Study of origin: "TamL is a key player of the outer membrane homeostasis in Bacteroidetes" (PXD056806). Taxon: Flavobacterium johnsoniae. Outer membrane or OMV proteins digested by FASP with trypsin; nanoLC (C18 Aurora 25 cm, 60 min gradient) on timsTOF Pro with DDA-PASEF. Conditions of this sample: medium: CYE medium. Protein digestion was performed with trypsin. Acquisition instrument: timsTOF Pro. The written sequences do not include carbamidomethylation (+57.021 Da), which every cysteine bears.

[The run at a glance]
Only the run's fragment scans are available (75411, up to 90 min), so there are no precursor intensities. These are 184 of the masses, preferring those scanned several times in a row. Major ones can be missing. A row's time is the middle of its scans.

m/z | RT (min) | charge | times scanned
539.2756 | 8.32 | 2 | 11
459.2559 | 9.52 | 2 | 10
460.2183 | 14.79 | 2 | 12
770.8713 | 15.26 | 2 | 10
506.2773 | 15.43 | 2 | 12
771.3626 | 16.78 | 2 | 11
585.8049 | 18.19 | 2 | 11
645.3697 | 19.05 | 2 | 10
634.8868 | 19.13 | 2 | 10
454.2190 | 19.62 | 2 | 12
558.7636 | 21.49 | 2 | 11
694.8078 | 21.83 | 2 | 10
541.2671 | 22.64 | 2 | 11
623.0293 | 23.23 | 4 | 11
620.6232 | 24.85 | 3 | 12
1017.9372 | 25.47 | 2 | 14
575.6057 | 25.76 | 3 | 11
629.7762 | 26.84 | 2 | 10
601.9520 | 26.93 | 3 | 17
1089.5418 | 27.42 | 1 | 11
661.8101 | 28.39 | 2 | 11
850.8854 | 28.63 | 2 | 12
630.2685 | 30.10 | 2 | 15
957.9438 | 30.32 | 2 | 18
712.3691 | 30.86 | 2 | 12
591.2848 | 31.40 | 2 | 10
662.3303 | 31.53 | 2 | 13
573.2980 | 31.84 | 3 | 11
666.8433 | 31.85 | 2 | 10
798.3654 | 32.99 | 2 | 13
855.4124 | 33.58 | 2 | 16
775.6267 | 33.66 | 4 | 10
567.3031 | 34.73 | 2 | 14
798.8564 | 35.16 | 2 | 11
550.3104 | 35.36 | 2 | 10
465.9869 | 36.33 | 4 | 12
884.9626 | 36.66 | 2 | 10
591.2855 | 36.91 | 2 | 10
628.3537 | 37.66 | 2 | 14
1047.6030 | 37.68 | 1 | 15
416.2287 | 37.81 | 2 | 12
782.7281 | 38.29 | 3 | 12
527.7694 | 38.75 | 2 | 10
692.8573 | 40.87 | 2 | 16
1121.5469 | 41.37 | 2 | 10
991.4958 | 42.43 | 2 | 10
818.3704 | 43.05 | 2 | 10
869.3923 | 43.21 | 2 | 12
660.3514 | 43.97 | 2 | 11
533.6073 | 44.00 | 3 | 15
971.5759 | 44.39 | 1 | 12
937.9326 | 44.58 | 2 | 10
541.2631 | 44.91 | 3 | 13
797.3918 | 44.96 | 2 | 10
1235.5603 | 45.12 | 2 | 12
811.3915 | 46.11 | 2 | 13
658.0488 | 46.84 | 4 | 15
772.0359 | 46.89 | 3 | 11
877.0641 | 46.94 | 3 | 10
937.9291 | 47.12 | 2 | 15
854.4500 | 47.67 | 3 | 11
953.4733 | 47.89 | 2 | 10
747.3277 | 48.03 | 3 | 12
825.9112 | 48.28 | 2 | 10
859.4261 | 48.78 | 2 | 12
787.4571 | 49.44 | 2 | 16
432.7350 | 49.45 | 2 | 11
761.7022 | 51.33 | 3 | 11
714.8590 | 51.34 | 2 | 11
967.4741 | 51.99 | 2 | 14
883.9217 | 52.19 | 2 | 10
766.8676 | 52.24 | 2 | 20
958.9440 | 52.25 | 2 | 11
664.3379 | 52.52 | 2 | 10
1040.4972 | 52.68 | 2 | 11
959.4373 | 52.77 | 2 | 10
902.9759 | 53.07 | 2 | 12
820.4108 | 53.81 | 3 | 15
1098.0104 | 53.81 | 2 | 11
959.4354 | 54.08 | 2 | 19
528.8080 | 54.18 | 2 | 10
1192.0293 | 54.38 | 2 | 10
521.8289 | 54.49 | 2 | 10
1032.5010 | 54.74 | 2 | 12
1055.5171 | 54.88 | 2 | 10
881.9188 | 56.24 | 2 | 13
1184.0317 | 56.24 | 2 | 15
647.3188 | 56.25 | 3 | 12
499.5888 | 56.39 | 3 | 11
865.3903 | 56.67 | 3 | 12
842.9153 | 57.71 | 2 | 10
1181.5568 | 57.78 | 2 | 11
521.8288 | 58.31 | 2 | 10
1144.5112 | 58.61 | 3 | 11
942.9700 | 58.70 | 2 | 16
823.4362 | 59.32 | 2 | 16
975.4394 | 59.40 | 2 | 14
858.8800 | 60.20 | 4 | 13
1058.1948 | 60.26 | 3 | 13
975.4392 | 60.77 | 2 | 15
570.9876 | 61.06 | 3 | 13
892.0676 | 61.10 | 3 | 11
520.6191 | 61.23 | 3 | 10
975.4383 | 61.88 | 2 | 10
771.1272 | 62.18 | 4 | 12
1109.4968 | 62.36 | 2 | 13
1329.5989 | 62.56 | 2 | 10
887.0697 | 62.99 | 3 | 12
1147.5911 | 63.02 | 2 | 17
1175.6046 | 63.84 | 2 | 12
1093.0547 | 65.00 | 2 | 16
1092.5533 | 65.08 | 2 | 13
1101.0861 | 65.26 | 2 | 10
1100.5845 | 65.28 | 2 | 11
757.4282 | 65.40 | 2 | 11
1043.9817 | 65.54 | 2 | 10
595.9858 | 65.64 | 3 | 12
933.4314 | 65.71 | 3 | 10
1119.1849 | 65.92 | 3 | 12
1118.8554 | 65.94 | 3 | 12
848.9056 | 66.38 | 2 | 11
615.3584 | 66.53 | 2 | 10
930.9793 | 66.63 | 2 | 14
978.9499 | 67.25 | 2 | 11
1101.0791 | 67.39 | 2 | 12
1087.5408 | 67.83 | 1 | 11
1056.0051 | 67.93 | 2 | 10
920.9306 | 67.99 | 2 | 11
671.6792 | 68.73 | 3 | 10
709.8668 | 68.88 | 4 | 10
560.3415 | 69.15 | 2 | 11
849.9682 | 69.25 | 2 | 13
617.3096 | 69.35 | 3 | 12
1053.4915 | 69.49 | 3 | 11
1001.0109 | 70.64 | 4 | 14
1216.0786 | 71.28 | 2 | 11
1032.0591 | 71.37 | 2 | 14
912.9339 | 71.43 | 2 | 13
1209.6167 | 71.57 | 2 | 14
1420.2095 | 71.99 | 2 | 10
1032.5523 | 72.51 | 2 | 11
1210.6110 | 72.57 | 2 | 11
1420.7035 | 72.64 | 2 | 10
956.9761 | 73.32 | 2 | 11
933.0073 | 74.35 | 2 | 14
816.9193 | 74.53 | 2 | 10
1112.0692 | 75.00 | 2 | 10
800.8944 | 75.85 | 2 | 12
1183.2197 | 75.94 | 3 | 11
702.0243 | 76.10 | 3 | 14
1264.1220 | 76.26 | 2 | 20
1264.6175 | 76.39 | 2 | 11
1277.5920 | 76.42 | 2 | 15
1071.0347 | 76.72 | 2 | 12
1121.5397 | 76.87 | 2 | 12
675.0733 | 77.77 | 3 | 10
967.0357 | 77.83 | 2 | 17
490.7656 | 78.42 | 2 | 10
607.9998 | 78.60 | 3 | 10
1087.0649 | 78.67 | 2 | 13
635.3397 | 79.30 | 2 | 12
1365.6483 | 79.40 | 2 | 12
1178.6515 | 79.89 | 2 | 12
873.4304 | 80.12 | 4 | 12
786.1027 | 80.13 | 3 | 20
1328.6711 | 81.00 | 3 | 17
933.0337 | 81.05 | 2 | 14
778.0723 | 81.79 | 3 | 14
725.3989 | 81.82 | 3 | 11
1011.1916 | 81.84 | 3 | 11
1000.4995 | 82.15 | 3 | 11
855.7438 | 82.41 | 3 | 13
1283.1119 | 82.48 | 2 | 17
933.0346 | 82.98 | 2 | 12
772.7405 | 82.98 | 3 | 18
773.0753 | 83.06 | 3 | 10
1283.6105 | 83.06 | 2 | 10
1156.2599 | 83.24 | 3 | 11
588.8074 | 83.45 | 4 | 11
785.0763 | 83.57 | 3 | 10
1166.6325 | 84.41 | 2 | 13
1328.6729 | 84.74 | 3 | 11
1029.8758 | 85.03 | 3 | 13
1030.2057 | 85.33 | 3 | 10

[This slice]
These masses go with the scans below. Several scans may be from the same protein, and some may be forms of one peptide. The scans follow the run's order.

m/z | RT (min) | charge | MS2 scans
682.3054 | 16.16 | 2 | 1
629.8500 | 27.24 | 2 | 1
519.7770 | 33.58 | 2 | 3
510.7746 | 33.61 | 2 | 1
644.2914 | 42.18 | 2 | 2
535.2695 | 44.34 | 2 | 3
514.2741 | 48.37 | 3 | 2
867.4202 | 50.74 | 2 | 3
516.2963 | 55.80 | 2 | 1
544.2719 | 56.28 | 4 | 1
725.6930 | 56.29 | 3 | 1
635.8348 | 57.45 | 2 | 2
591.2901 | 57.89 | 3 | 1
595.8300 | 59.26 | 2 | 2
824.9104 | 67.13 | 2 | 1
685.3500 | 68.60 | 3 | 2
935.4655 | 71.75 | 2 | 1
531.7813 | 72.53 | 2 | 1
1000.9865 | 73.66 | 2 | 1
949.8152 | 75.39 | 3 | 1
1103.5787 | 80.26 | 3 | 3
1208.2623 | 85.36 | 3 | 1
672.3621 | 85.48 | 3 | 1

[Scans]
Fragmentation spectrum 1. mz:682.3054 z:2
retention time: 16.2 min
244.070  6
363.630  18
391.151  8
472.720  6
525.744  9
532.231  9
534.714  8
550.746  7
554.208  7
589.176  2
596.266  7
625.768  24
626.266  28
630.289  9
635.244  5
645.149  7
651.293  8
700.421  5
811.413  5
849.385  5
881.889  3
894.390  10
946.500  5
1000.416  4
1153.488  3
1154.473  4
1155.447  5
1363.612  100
Ranked matches:
  LPGANNDKYEQD (prob. 0.90)
From: Cupin domain-containing protein (Fjoh_0348, A5FN43)
Explained peaks:
  391.151 y3
  554.208 y4
  625.768 y11(2+)
  626.266 y11(2+) iso1
  1153.488 y10
  1363.612 precursor

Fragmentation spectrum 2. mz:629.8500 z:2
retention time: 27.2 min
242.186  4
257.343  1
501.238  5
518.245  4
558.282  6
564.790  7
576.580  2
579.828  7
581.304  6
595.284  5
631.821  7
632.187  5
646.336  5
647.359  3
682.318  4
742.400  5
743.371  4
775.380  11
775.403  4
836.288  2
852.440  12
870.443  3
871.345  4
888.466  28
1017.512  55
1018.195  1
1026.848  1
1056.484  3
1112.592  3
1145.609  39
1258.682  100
Ranked matches:
  IKELEEQLEK (prob. 0.99)
From: Acetyl-coenzyme A carboxylase carboxyl transferase subunit alpha (accA, A5FNY7)
Explained peaks:
  242.186 b2
  564.790 y9-NH3(2+)
  646.336 y5
  742.400 b6
  775.380 y6
  852.440 b7-H2O
  870.443 b7
  888.466 y7
  1017.512 y8
  1112.592 b9
  1145.609 y9
  1258.682 precursor

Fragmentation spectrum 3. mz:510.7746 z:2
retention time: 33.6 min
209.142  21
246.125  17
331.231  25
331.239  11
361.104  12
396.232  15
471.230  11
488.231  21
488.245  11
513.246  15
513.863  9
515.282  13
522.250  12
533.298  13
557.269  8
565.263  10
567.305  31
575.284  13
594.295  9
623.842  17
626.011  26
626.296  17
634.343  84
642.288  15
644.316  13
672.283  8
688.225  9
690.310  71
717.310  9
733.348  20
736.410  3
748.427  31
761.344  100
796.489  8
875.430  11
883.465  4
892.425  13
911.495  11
Ranked matches: unassigned

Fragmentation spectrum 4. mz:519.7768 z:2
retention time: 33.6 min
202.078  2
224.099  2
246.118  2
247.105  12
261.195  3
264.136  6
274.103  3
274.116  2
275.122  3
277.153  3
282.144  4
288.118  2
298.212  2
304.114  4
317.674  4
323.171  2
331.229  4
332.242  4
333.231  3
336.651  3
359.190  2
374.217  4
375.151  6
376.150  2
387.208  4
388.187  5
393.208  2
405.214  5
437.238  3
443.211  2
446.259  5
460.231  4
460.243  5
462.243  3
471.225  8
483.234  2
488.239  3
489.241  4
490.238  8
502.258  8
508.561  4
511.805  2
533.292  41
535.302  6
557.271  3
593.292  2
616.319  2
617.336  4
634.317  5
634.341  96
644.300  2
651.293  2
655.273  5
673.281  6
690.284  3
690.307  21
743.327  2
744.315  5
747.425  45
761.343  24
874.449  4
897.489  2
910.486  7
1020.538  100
Ranked matches:
  QYLTSDALK (prob. 0.99)
From: Glutamine synthetase, catalytic region (Fjoh_2345, A5FHE2)
Explained peaks:
  264.136 a2
  274.103 SDA internal
  274.116 b2-H2O
  277.153 YL internal
  304.114 TSD internal
  317.674 y6(2+)
  331.229 y3
  374.217 y7(2+)
  375.151 TSDA internal
  387.208 b3-H2O
  388.187 b3-NH3
  405.214 b3
  446.259 y4
  489.241 b4-NH3
  533.292 y5
  593.292 b5
  634.341 y6
  690.307 b6-H2O
  747.425 y7
  761.343 b7-H2O
  910.486 y8

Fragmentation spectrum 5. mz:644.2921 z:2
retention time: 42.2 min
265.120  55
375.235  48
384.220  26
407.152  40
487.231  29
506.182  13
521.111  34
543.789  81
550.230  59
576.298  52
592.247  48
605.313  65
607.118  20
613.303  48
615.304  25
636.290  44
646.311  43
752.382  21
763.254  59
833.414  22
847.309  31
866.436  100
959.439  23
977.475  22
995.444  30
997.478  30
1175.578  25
Ranked matches: unknown

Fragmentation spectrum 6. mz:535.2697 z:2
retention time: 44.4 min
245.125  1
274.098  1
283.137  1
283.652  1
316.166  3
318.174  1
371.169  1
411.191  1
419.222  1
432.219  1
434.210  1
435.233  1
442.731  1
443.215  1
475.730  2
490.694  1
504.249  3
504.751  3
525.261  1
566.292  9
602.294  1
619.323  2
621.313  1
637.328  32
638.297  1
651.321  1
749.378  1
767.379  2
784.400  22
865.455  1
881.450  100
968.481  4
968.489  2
Ranked matches:
  TSPFAFTGNK (prob. 0.99)
From: Glutamine synthetase, catalytic region (Fjoh_2345, A5FHE2)
Explained peaks:
  283.652 y5(2+)
  316.166 PFA internal
  318.174 y3
  419.222 y4
  432.219 y8-H2O(2+)
  504.249 b5
  566.292 y5
  619.323 y6-H2O
  637.328 y6
  651.321 b6
  767.379 y7-NH3
  784.400 y7
  881.450 y8
  968.481 y9

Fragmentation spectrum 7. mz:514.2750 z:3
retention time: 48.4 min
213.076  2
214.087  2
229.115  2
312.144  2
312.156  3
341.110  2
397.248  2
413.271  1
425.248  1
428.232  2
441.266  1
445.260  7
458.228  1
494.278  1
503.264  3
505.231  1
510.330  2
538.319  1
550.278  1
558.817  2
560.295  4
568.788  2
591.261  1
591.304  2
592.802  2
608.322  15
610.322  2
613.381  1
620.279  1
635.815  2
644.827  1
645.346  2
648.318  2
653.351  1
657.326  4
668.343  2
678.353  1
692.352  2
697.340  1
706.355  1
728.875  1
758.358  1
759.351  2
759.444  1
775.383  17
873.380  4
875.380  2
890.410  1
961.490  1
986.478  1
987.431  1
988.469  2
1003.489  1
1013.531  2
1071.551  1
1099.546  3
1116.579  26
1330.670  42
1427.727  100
Ranked matches:
  IPDVLLDNTDRNR (prob. 0.99)
From: Glutamine synthetase, catalytic region (Fjoh_2345, A5FHE2)
Explained peaks:
  312.156 PDV internal
  428.232 y3-NH3
  445.260 y3
  510.330 a5
  538.319 b5
  550.278 y9-NH3(2+)
  560.295 y4
  608.322 y10(2+)
  653.351 PDVLLD internal
  657.326 y11-NH3(2+)
  758.358 y6-NH3
  775.383 y6
  873.380 y7-NH3
  890.410 y7
  986.478 y8-NH3
  1003.489 y8
  1099.546 y9-NH3
  1116.579 y9
  1330.670 y11
  1427.727 y12

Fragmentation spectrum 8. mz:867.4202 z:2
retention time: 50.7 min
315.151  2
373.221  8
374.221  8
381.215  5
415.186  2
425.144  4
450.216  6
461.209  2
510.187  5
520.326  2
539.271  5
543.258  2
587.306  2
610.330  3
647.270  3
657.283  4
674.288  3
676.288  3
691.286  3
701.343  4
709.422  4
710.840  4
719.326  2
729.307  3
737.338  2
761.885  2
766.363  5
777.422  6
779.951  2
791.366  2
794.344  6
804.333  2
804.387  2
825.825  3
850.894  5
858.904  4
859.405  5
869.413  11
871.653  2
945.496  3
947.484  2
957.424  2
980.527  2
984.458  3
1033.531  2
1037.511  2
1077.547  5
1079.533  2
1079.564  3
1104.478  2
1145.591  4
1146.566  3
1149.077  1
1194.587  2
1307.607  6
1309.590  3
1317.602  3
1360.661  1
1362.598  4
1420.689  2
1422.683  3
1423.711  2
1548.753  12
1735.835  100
Ranked matches:
  GQQLDDHYFGSIPTR (prob. 0.99)
From: Glutamine synthetase, catalytic region (Fjoh_2345, A5FHE2)
Explained peaks:
  373.221 y3
  539.271 y9(2+)
  657.283 b6
  710.840 y12(2+)
  766.363 y13-NH3(2+)
  777.422 y7
  794.344 b7
  858.904 precursor-NH3(2+)
  859.405 precursor-NH3(2+) iso1
  957.424 b8
  1077.547 y9
  1104.478 b9
  1307.607 y11
  1420.689 y12
  1548.753 y13

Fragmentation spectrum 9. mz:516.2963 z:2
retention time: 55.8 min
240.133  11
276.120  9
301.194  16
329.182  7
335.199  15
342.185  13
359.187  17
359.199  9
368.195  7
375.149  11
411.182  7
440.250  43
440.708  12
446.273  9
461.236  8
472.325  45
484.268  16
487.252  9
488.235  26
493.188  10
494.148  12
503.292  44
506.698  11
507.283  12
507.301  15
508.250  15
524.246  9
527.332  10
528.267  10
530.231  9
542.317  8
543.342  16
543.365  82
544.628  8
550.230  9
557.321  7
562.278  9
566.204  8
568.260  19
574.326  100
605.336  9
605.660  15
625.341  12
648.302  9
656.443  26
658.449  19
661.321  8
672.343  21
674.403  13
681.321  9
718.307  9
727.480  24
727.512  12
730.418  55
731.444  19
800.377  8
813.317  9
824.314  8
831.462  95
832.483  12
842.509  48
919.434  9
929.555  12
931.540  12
Ranked matches: unassigned
A peptide near this m/z would explain some peaks: TSDAIALALR/2 at m/z 515.79, with b4 375.149, y4 472.325, b5 488.235, y5 543.365, y6 656.443, y7 727.480, y8 842.509

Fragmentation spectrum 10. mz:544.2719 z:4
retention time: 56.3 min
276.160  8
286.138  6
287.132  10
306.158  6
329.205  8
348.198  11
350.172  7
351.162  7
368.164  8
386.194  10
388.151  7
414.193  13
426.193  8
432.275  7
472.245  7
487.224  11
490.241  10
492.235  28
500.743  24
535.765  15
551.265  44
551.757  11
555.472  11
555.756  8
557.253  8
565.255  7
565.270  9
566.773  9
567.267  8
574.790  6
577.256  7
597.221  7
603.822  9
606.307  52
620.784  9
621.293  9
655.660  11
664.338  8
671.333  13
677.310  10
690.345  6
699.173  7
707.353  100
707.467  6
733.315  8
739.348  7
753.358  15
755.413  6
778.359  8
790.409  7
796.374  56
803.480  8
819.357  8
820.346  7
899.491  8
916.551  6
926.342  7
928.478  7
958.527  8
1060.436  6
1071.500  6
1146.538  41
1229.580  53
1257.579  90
Ranked matches:
  GVTHYTHWFQPLTGTTAEK (prob. 0.90)
From: Glutamine synthetase, catalytic region (Fjoh_2345, A5FHE2)
Explained peaks:
  276.160 y2
  565.270 b9(2+)
  606.307 y6
  620.784 b10-NH3(2+)
  707.353 y7
  778.359 b7-H2O
  796.374 b7
  899.491 y9-H2O
  1229.580 a10
  1257.579 b10

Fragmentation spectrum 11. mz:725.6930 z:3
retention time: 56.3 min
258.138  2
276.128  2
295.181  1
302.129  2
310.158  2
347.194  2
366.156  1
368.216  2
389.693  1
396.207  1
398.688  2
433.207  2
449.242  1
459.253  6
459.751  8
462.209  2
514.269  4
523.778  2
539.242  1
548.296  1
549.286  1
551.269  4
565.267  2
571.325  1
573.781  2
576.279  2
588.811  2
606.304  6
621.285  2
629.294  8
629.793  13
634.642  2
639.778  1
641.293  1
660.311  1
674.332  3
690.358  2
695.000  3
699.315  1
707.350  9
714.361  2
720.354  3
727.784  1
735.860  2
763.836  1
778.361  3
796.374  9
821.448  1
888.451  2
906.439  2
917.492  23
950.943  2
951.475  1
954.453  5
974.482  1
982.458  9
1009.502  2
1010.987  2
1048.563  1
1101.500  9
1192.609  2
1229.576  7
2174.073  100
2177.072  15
Ranked matches:
  GVTHYTHWFQPLTGTTAEK via the M+1 peak (prob. 0.90)
From: Glutamine synthetase, catalytic region (Fjoh_2345, A5FHE2)
Explained peaks:
  347.194 y3
  398.688 b7(2+)
  459.253 y9(2+)
  459.751 y9(2+) iso1
  514.269 y10-H2O(2+)
  549.286 y5
  565.267 b9(2+)
  606.304 y6
  629.294 b10(2+)
  629.793 b10(2+) iso1
  641.293 b6-H2O
  707.350 y7
  778.361 b7-H2O
  796.374 b7
  917.492 y9
  954.453 a8
  982.458 b8
  1009.502 y17(2+)
  1192.609 y11
  2174.073 precursor

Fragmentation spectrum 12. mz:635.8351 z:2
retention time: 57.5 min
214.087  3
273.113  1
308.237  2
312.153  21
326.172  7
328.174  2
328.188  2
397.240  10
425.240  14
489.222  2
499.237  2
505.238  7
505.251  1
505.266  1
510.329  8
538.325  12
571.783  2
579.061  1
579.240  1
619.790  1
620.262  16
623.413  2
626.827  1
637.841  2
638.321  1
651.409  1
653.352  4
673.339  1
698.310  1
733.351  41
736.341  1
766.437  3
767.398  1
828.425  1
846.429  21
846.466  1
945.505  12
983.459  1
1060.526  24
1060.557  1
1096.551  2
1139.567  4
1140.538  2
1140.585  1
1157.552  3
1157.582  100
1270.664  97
Compared with scan 7, the neutral mass is about 270.15 Da lighter. Shared peaks include scan 7's b5. Shifted by that mass: that scan's y6 to 505.238 (y4 here), y7 to 620.262 (y5 here), y8 to 733.351 (y6 here), y9 to 846.429 (y7 here), y11 to 1060.526 (y9 here).
Ranked matches:
  IPDVLLDNTDR (prob. 0.99)
From: Glutamine synthetase, catalytic region (Fjoh_2345, A5FHE2)
Explained peaks:
  312.153 PDV internal
  326.172 b3
  328.188 DVL internal
  425.240 b4
  505.238 y4
  510.329 a5
  538.325 b5
  620.262 y5
  623.413 a6
  626.827 precursor-H2O(2+)
  651.409 b6
  653.352 PDVLLD internal
  733.351 y6
  766.437 b7
  828.425 y7-H2O
  846.429 y7
  945.505 y8
  1060.526 y9
  1096.551 b10
  1139.567 y10-H2O
  1157.582 y10
  1270.664 precursor

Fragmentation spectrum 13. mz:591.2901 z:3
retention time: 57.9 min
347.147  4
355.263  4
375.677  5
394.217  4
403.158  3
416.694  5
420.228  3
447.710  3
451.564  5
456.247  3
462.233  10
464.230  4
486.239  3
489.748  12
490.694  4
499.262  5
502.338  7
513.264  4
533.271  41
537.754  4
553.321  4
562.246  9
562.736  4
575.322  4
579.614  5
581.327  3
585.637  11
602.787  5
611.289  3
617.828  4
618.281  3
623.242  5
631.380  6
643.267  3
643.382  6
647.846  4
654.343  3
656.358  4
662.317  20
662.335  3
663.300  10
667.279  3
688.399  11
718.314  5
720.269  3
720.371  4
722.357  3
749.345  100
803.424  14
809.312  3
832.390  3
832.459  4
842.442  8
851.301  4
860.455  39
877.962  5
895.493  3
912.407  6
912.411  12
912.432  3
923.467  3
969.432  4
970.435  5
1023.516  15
Ranked matches:
  KILFEGDGYSEAWEK (prob. 0.99)
From: Glutamine synthetase, catalytic region (Fjoh_2345, A5FHE2)
Explained peaks:
  355.263 b3
  447.710 y7-H2O(2+)
  462.233 y3
  502.338 b4
  533.271 y4
  562.246 y10-H2O(2+)
  562.736 y10-NH3(2+)
  611.289 b11-H2O(2+)
  631.380 b5
  662.317 y5
  688.399 b6
  749.345 y6
  803.424 b7
  832.459 a8
  842.442 b8-H2O
  860.455 b8
  912.411 y7
  969.432 y8
  1023.516 b9

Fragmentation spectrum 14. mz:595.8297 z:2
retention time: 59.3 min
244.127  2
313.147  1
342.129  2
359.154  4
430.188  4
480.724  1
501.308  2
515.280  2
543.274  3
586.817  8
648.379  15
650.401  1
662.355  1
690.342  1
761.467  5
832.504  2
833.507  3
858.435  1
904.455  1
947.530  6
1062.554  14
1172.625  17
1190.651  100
Ranked matches:
  KDDAIFNVLR (prob. 0.99)
From: Glutamine synthetase, catalytic region (Fjoh_2345, A5FHE2)
Explained peaks:
  244.127 b2
  342.129 b3-NH3
  359.154 b3
  430.188 b4
  501.308 y4
  515.280 a5
  543.274 b5
  586.817 precursor-H2O(2+)
  648.379 y5
  690.342 b6
  761.467 y6
  832.504 y7
  947.530 y8
  1062.554 y9
  1190.651 precursor

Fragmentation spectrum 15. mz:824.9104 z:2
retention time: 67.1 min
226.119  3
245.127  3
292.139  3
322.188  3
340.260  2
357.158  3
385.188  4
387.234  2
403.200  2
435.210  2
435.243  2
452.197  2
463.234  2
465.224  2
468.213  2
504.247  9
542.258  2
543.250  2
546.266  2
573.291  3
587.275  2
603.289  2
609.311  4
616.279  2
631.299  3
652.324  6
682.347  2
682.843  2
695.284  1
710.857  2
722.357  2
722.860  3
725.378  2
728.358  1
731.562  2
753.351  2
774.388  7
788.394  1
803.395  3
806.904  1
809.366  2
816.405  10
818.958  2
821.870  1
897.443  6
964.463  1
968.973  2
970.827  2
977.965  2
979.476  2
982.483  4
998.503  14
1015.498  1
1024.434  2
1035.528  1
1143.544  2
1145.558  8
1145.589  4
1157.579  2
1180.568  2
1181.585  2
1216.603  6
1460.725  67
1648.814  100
Against scan 6, the neutral mass is about 579.28 Da heavier. Recurring here: scan 6's b5. Shifted by that mass, divided by the ion's charge: that scan's y3 to 897.443 (y7 here), y4 to 998.503 (y8 here), y5 to 1145.558 (y9 here), y5(2+) to 573.291 (y9(2+) here), y6 to 1216.603 (y10 here).
Ranked matches:
  TSPFAFTGNKFEFR (prob. 0.99)
From: Glutamine synthetase, catalytic region (Fjoh_2345, A5FHE2)
Explained peaks:
  245.127 PF internal
  322.188 y2
  403.200 SPFA internal
  463.234 PFAF internal
  504.247 b5
  573.291 y9(2+)
  682.347 y11(2+)
  682.843 y11(2+) iso1
  722.357 y12-NH3(2+)
  722.860 y12-NH3(2+) iso1
  774.388 y13(2+)
  816.405 precursor-NH3(2+)
  897.443 y7
  998.503 y8
  1145.558 y9
  1180.568 b11-H2O
  1181.585 b11-NH3
  1216.603 y10
  1460.725 y12
  1648.814 precursor

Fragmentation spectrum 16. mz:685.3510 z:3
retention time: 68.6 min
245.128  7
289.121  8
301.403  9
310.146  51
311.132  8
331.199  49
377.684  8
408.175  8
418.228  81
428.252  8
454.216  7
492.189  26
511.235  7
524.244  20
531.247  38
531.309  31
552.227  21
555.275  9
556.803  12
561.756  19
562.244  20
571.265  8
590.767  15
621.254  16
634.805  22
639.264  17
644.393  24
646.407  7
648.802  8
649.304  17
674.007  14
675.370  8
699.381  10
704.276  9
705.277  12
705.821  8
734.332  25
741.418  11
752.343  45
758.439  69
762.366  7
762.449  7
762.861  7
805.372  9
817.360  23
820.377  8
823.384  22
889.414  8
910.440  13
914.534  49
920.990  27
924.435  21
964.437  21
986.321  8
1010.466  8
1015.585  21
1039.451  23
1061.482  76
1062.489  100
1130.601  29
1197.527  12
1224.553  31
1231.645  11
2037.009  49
Ranked matches:
  HNNWSLATDTGVNLLSPSK (prob. 0.99)
From: Glutamine synthetase, catalytic region (Fjoh_2345, A5FHE2)
Explained peaks:
  311.132 b5-H2O(2+)
  331.199 y3
  418.228 y4
  428.252 NLLS internal
  511.235 b9-H2O(2+)
  531.309 y5
  552.227 b4
  556.803 y11-H2O(2+)
  561.756 b10-H2O(2+)
  562.244 b10-NH3(2+)
  621.254 b5-H2O
  639.264 b5
  644.393 y6
  648.802 b12(2+)
  699.381 y14-H2O(2+)
  705.821 b13(2+)
  734.332 b6-H2O
  741.418 y7-NH3
  752.343 b6
  758.439 y7
  762.366 b14(2+)
  762.861 b14(2+) iso1
  805.372 b7-H2O
  823.384 b7
  914.534 y9
  924.435 b8
  1015.585 y10
  1039.451 b9
  1130.601 y11
  1197.527 b11
  1231.645 y12

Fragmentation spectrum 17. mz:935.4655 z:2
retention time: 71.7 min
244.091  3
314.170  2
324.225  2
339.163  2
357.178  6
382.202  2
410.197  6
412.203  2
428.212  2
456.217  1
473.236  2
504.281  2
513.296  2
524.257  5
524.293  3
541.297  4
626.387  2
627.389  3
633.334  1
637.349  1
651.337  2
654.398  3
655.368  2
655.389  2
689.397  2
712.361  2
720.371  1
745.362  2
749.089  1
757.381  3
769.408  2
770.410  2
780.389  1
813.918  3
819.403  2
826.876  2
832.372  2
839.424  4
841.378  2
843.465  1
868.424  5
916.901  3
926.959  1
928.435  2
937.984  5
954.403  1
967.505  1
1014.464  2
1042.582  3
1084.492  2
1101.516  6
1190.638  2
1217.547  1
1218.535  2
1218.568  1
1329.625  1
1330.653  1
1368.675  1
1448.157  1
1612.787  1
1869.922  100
Ranked matches:
  ENLALIDSFSEFKDNK (prob. 0.99)
From: Transcription termination/antitermination protein NusA (nusA, A0A1M5G7I2)
Explained peaks:
  244.091 b2
  339.163 b3-H2O
  357.178 b3
  410.197 b4-H2O
  428.212 b4
  504.281 y4
  541.297 b5
  633.334 y5-H2O
  637.349 b6-NH3
  651.337 y5
  757.381 y13(2+)
  769.408 b7
  770.410 b7 iso1
  780.389 y6
  813.918 y14(2+)
  839.424 b8-NH3
  926.959 precursor-NH3(2+)
  1084.492 y9-NH3
  1101.516 y9
  1329.625 y11
  1869.922 precursor

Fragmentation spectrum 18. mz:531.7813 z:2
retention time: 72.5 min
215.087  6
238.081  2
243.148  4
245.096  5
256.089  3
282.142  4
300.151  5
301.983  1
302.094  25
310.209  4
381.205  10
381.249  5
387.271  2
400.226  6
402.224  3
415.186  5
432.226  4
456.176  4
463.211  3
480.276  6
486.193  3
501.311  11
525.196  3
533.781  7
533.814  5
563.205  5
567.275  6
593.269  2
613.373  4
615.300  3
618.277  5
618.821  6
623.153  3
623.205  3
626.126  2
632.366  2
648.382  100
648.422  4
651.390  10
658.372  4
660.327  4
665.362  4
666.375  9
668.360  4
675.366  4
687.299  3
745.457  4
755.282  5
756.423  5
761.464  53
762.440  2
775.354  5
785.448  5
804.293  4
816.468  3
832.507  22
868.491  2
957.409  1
Compared with scan 14, the neutral mass is about 128.10 Da lighter. Shared peaks include scan 14's y4, y5, y6 and y7. Shifted by that mass: scan 14's b4 to 302.094 (b3 here), b5 to 415.186 (b4 here).
Ranked matches:
  DDAIFNVLR (prob. 0.99)
From: Glutamine synthetase, catalytic region (Fjoh_2345, A5FHE2)
Explained peaks:
  302.094 b3
  387.271 y3
  415.186 b4
  501.311 y4
  648.382 y5
  761.464 y6
  775.354 b7
  832.507 y7

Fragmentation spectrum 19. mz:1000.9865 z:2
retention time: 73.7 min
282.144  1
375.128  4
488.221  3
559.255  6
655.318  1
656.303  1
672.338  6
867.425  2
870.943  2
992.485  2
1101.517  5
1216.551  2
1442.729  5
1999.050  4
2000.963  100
Relative to scan 17, the neutral mass is about 131.04 Da heavier. The peaks in common include that scan's y9. Moved by the same mass: scan 17's b2 to 375.128 (b3 here), b3 to 488.221 (b4 here), b4 to 559.255 (b5 here), b5 to 672.338 (b6 here).
Ranked matches:
  MENLALIDSFSEFKDNK (prob. 0.99)
From: Transcription termination/antitermination protein NusA (nusA, A0A1M5G7I2)
Explained peaks:
  375.128 b3
  488.221 b4
  559.255 b5
  655.318 b6-NH3
  656.303 y11-H2O(2+)
  672.338 b6
  867.425 y7
  870.943 y15(2+)
  992.485 precursor-NH3(2+)
  1101.517 y9
  1216.551 y10
  1442.729 y12
  2000.963 precursor

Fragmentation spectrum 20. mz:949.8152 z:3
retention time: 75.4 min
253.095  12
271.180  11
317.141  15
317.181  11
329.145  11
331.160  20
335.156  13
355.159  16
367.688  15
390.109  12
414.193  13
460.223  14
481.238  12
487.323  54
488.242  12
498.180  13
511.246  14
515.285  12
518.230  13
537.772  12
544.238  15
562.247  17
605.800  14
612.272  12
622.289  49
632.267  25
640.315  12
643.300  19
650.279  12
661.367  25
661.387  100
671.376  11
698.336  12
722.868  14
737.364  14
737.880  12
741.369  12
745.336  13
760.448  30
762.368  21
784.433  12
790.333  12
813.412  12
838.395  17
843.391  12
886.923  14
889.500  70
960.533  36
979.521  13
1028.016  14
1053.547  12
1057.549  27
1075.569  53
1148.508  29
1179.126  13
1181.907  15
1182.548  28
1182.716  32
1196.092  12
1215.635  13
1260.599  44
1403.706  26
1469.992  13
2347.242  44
Ranked matches:
  TSAASGSSIEAGQLLANDVDAEVSSGAVIK (prob. 0.90)
From: Hypothetical lipoprotein (Fjoh_0197, A5FNI4)
Explained peaks:
  329.145 NDV internal
  331.160 b4
  487.323 y5
  544.238 b7-H2O
  562.247 b7
  661.387 y7
  737.880 y15(2+)
  760.448 y8
  762.368 b9
  889.500 y9
  960.533 y10
  1057.549 y11-H2O
  1075.569 y11
  1215.635 y25(2+)
  1260.599 b14
  1403.706 y14

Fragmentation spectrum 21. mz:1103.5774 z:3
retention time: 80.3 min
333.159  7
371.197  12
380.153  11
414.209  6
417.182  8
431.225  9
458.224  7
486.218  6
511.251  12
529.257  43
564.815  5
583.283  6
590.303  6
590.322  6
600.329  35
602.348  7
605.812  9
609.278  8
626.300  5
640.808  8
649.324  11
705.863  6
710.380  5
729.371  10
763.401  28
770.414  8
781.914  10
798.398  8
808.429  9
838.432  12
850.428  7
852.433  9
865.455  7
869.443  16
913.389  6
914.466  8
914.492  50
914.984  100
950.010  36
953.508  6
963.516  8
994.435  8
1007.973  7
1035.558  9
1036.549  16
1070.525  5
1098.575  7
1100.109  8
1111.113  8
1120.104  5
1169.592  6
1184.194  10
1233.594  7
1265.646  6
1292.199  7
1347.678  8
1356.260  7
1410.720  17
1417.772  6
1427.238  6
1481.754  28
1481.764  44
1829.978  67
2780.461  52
Ranked matches:
  ADIGTAPTAANSGIGIAPPAPLNAFGISYPLQDK (prob. 0.90)
From: Hypothetical lipoprotein (Fjoh_0820, A5FLS2)
Explained peaks:
  333.159 NAF internal
  458.224 b5
  511.251 b6-H2O
  529.257 b6
  600.329 y5
  763.401 y6
  781.914 y14(2+)
  798.398 b9
  808.429 y15-H2O(2+)
  850.428 y7
  869.443 b10
  914.492 y17(2+)
  950.010 y18(2+)
  963.516 y8
  1070.525 b12
  1111.113 y22-H2O(2+)
  1120.104 y22(2+)
  1410.720 b16
  1481.764 b17
  2780.461 y28

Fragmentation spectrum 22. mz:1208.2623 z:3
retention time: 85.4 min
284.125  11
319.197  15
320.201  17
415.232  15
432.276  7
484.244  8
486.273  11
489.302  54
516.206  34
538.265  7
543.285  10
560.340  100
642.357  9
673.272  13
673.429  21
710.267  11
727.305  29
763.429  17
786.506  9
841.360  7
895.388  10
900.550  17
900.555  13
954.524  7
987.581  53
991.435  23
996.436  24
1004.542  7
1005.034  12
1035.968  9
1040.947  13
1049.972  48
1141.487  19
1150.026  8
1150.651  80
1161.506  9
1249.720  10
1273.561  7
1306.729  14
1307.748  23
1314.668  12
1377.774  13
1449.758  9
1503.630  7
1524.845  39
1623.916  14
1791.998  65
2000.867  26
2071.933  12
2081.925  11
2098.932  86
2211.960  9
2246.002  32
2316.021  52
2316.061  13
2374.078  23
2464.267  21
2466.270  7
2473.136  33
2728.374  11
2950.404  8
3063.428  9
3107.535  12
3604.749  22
Ranked matches:
  DQTGNPNPATYGGNDITDPAVFAGVYSNLIAGLTAK (prob. 0.99)
From: Hypothetical lipoprotein (Fjoh_0820, A5FLS2)
Explained peaks:
  284.125 DPA internal
  319.197 y3
  415.232 PAVF internal
  432.276 y4
  486.273 PAVFA internal
  489.302 y5
  516.206 b5
  560.340 y6
  673.429 y7
  710.267 b7-NH3
  727.305 b7
  786.506 y8
  895.388 b9
  900.550 y9
  987.581 y10
  996.436 b10
  1004.542 y20(2+)
  1141.487 b11-H2O
  1150.651 y11
  1249.720 y12
  1273.561 b13
  1306.729 y13
  1377.774 y14
  1524.845 y15
  1623.916 y16
  1791.998 y18
  2081.925 b21-NH3
  2098.932 b21
  2246.002 b22
  2374.078 b24
  2464.267 y25
  2473.136 b25
  2728.374 y27
  2950.404 b29
  3063.428 b30
  3107.535 y31

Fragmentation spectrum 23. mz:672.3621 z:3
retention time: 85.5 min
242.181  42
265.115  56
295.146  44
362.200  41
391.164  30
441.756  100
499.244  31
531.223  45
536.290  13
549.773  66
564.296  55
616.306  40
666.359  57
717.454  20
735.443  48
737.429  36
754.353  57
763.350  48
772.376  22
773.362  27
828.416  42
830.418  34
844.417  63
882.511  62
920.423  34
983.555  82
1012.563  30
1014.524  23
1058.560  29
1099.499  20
Ranked matches:
  TPMSNLQFLTFFINTIK (prob. 0.90)
From: Glutamine synthetase, catalytic region (Fjoh_2345, A5FHE2)
Explained peaks:
  441.756 y7(2+)
  531.223 b5
  666.359 precursor-H2O(3+)
  735.443 y6
  754.353 b7-H2O
  772.376 b7
  882.511 y7
  983.555 y8
  1014.524 b9-H2O

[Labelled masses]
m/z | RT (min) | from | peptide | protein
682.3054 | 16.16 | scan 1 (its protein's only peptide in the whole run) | LPGANNDKYEQD | Cupin domain-containing protein (A5FN43) (rests on one peptide)
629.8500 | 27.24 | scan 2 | IKELEEQLEK | accA
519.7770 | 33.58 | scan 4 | QYLTSDALK | Glutamine synthetase, catalytic region (A5FHE2)
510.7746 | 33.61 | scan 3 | no label | -
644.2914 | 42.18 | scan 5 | no label | -
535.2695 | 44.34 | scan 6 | TSPFAFTGNK | Glutamine synthetase, catalytic region (A5FHE2)
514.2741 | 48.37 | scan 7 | IPDVLLDNTDRNR | Glutamine synthetase, catalytic region (A5FHE2)
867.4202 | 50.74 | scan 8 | GQQLDDHYFGSIPTR | Glutamine synthetase, catalytic region (A5FHE2)
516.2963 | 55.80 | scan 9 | no label | -
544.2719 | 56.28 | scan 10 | GVTHYTHWFQPLTGTTAEK | Glutamine synthetase, catalytic region (A5FHE2)
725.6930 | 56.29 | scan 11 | GVTHYTHWFQPLTGTTAEK via the M+1 peak | Glutamine synthetase, catalytic region (A5FHE2)
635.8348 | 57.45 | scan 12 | IPDVLLDNTDR | Glutamine synthetase, catalytic region (A5FHE2)
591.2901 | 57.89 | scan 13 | KILFEGDGYSEAWEK | Glutamine synthetase, catalytic region (A5FHE2)
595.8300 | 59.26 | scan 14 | KDDAIFNVLR | Glutamine synthetase, catalytic region (A5FHE2)
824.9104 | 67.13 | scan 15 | TSPFAFTGNKFEFR | Glutamine synthetase, catalytic region (A5FHE2)
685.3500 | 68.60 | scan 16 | HNNWSLATDTGVNLLSPSK | Glutamine synthetase, catalytic region (A5FHE2)
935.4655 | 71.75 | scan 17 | ENLALIDSFSEFKDNK | nusA
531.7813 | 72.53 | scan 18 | DDAIFNVLR | Glutamine synthetase, catalytic region (A5FHE2)
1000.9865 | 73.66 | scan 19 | MENLALIDSFSEFKDNK | nusA
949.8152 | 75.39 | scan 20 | TSAASGSSIEAGQLLANDVDAEVSSGAVIK | Hypothetical lipoprotein (A5FNI4)
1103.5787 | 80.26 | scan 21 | ADIGTAPTAANSGIGIAPPAPLNAFGISYPLQDK | Hypothetical lipoprotein (A5FLS2)
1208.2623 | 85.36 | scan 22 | DQTGNPNPATYGGNDITDPAVFAGVYSNLIAGLTAK | Hypothetical lipoprotein (A5FLS2)
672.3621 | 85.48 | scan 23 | TPMSNLQFLTFFINTIK | Glutamine synthetase, catalytic region (A5FHE2)

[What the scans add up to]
- Scans 4, 6, 7, 8, 10, 11, 12, 13, 14, 15, 16, 18 and 23: 12 peptides of Glutamine synthetase, catalytic region (Fjoh_2345, A5FHE2). These scans cover residues 42-50, 82-100, 247-261, 342-377, 448-474, 515-524 and 532-546 of its 729 residues.
- Scans 17 and 19: 2 peptides of Transcription termination/antitermination protein NusA (nusA, A0A1M5G7I2). These scans cover residues 1-17 of its 417 residues.
- Scans 21 and 22: 2 peptides of Hypothetical lipoprotein (Fjoh_0820, A5FLS2). These scans cover residues 213-248 and 378-411 of its 524 residues.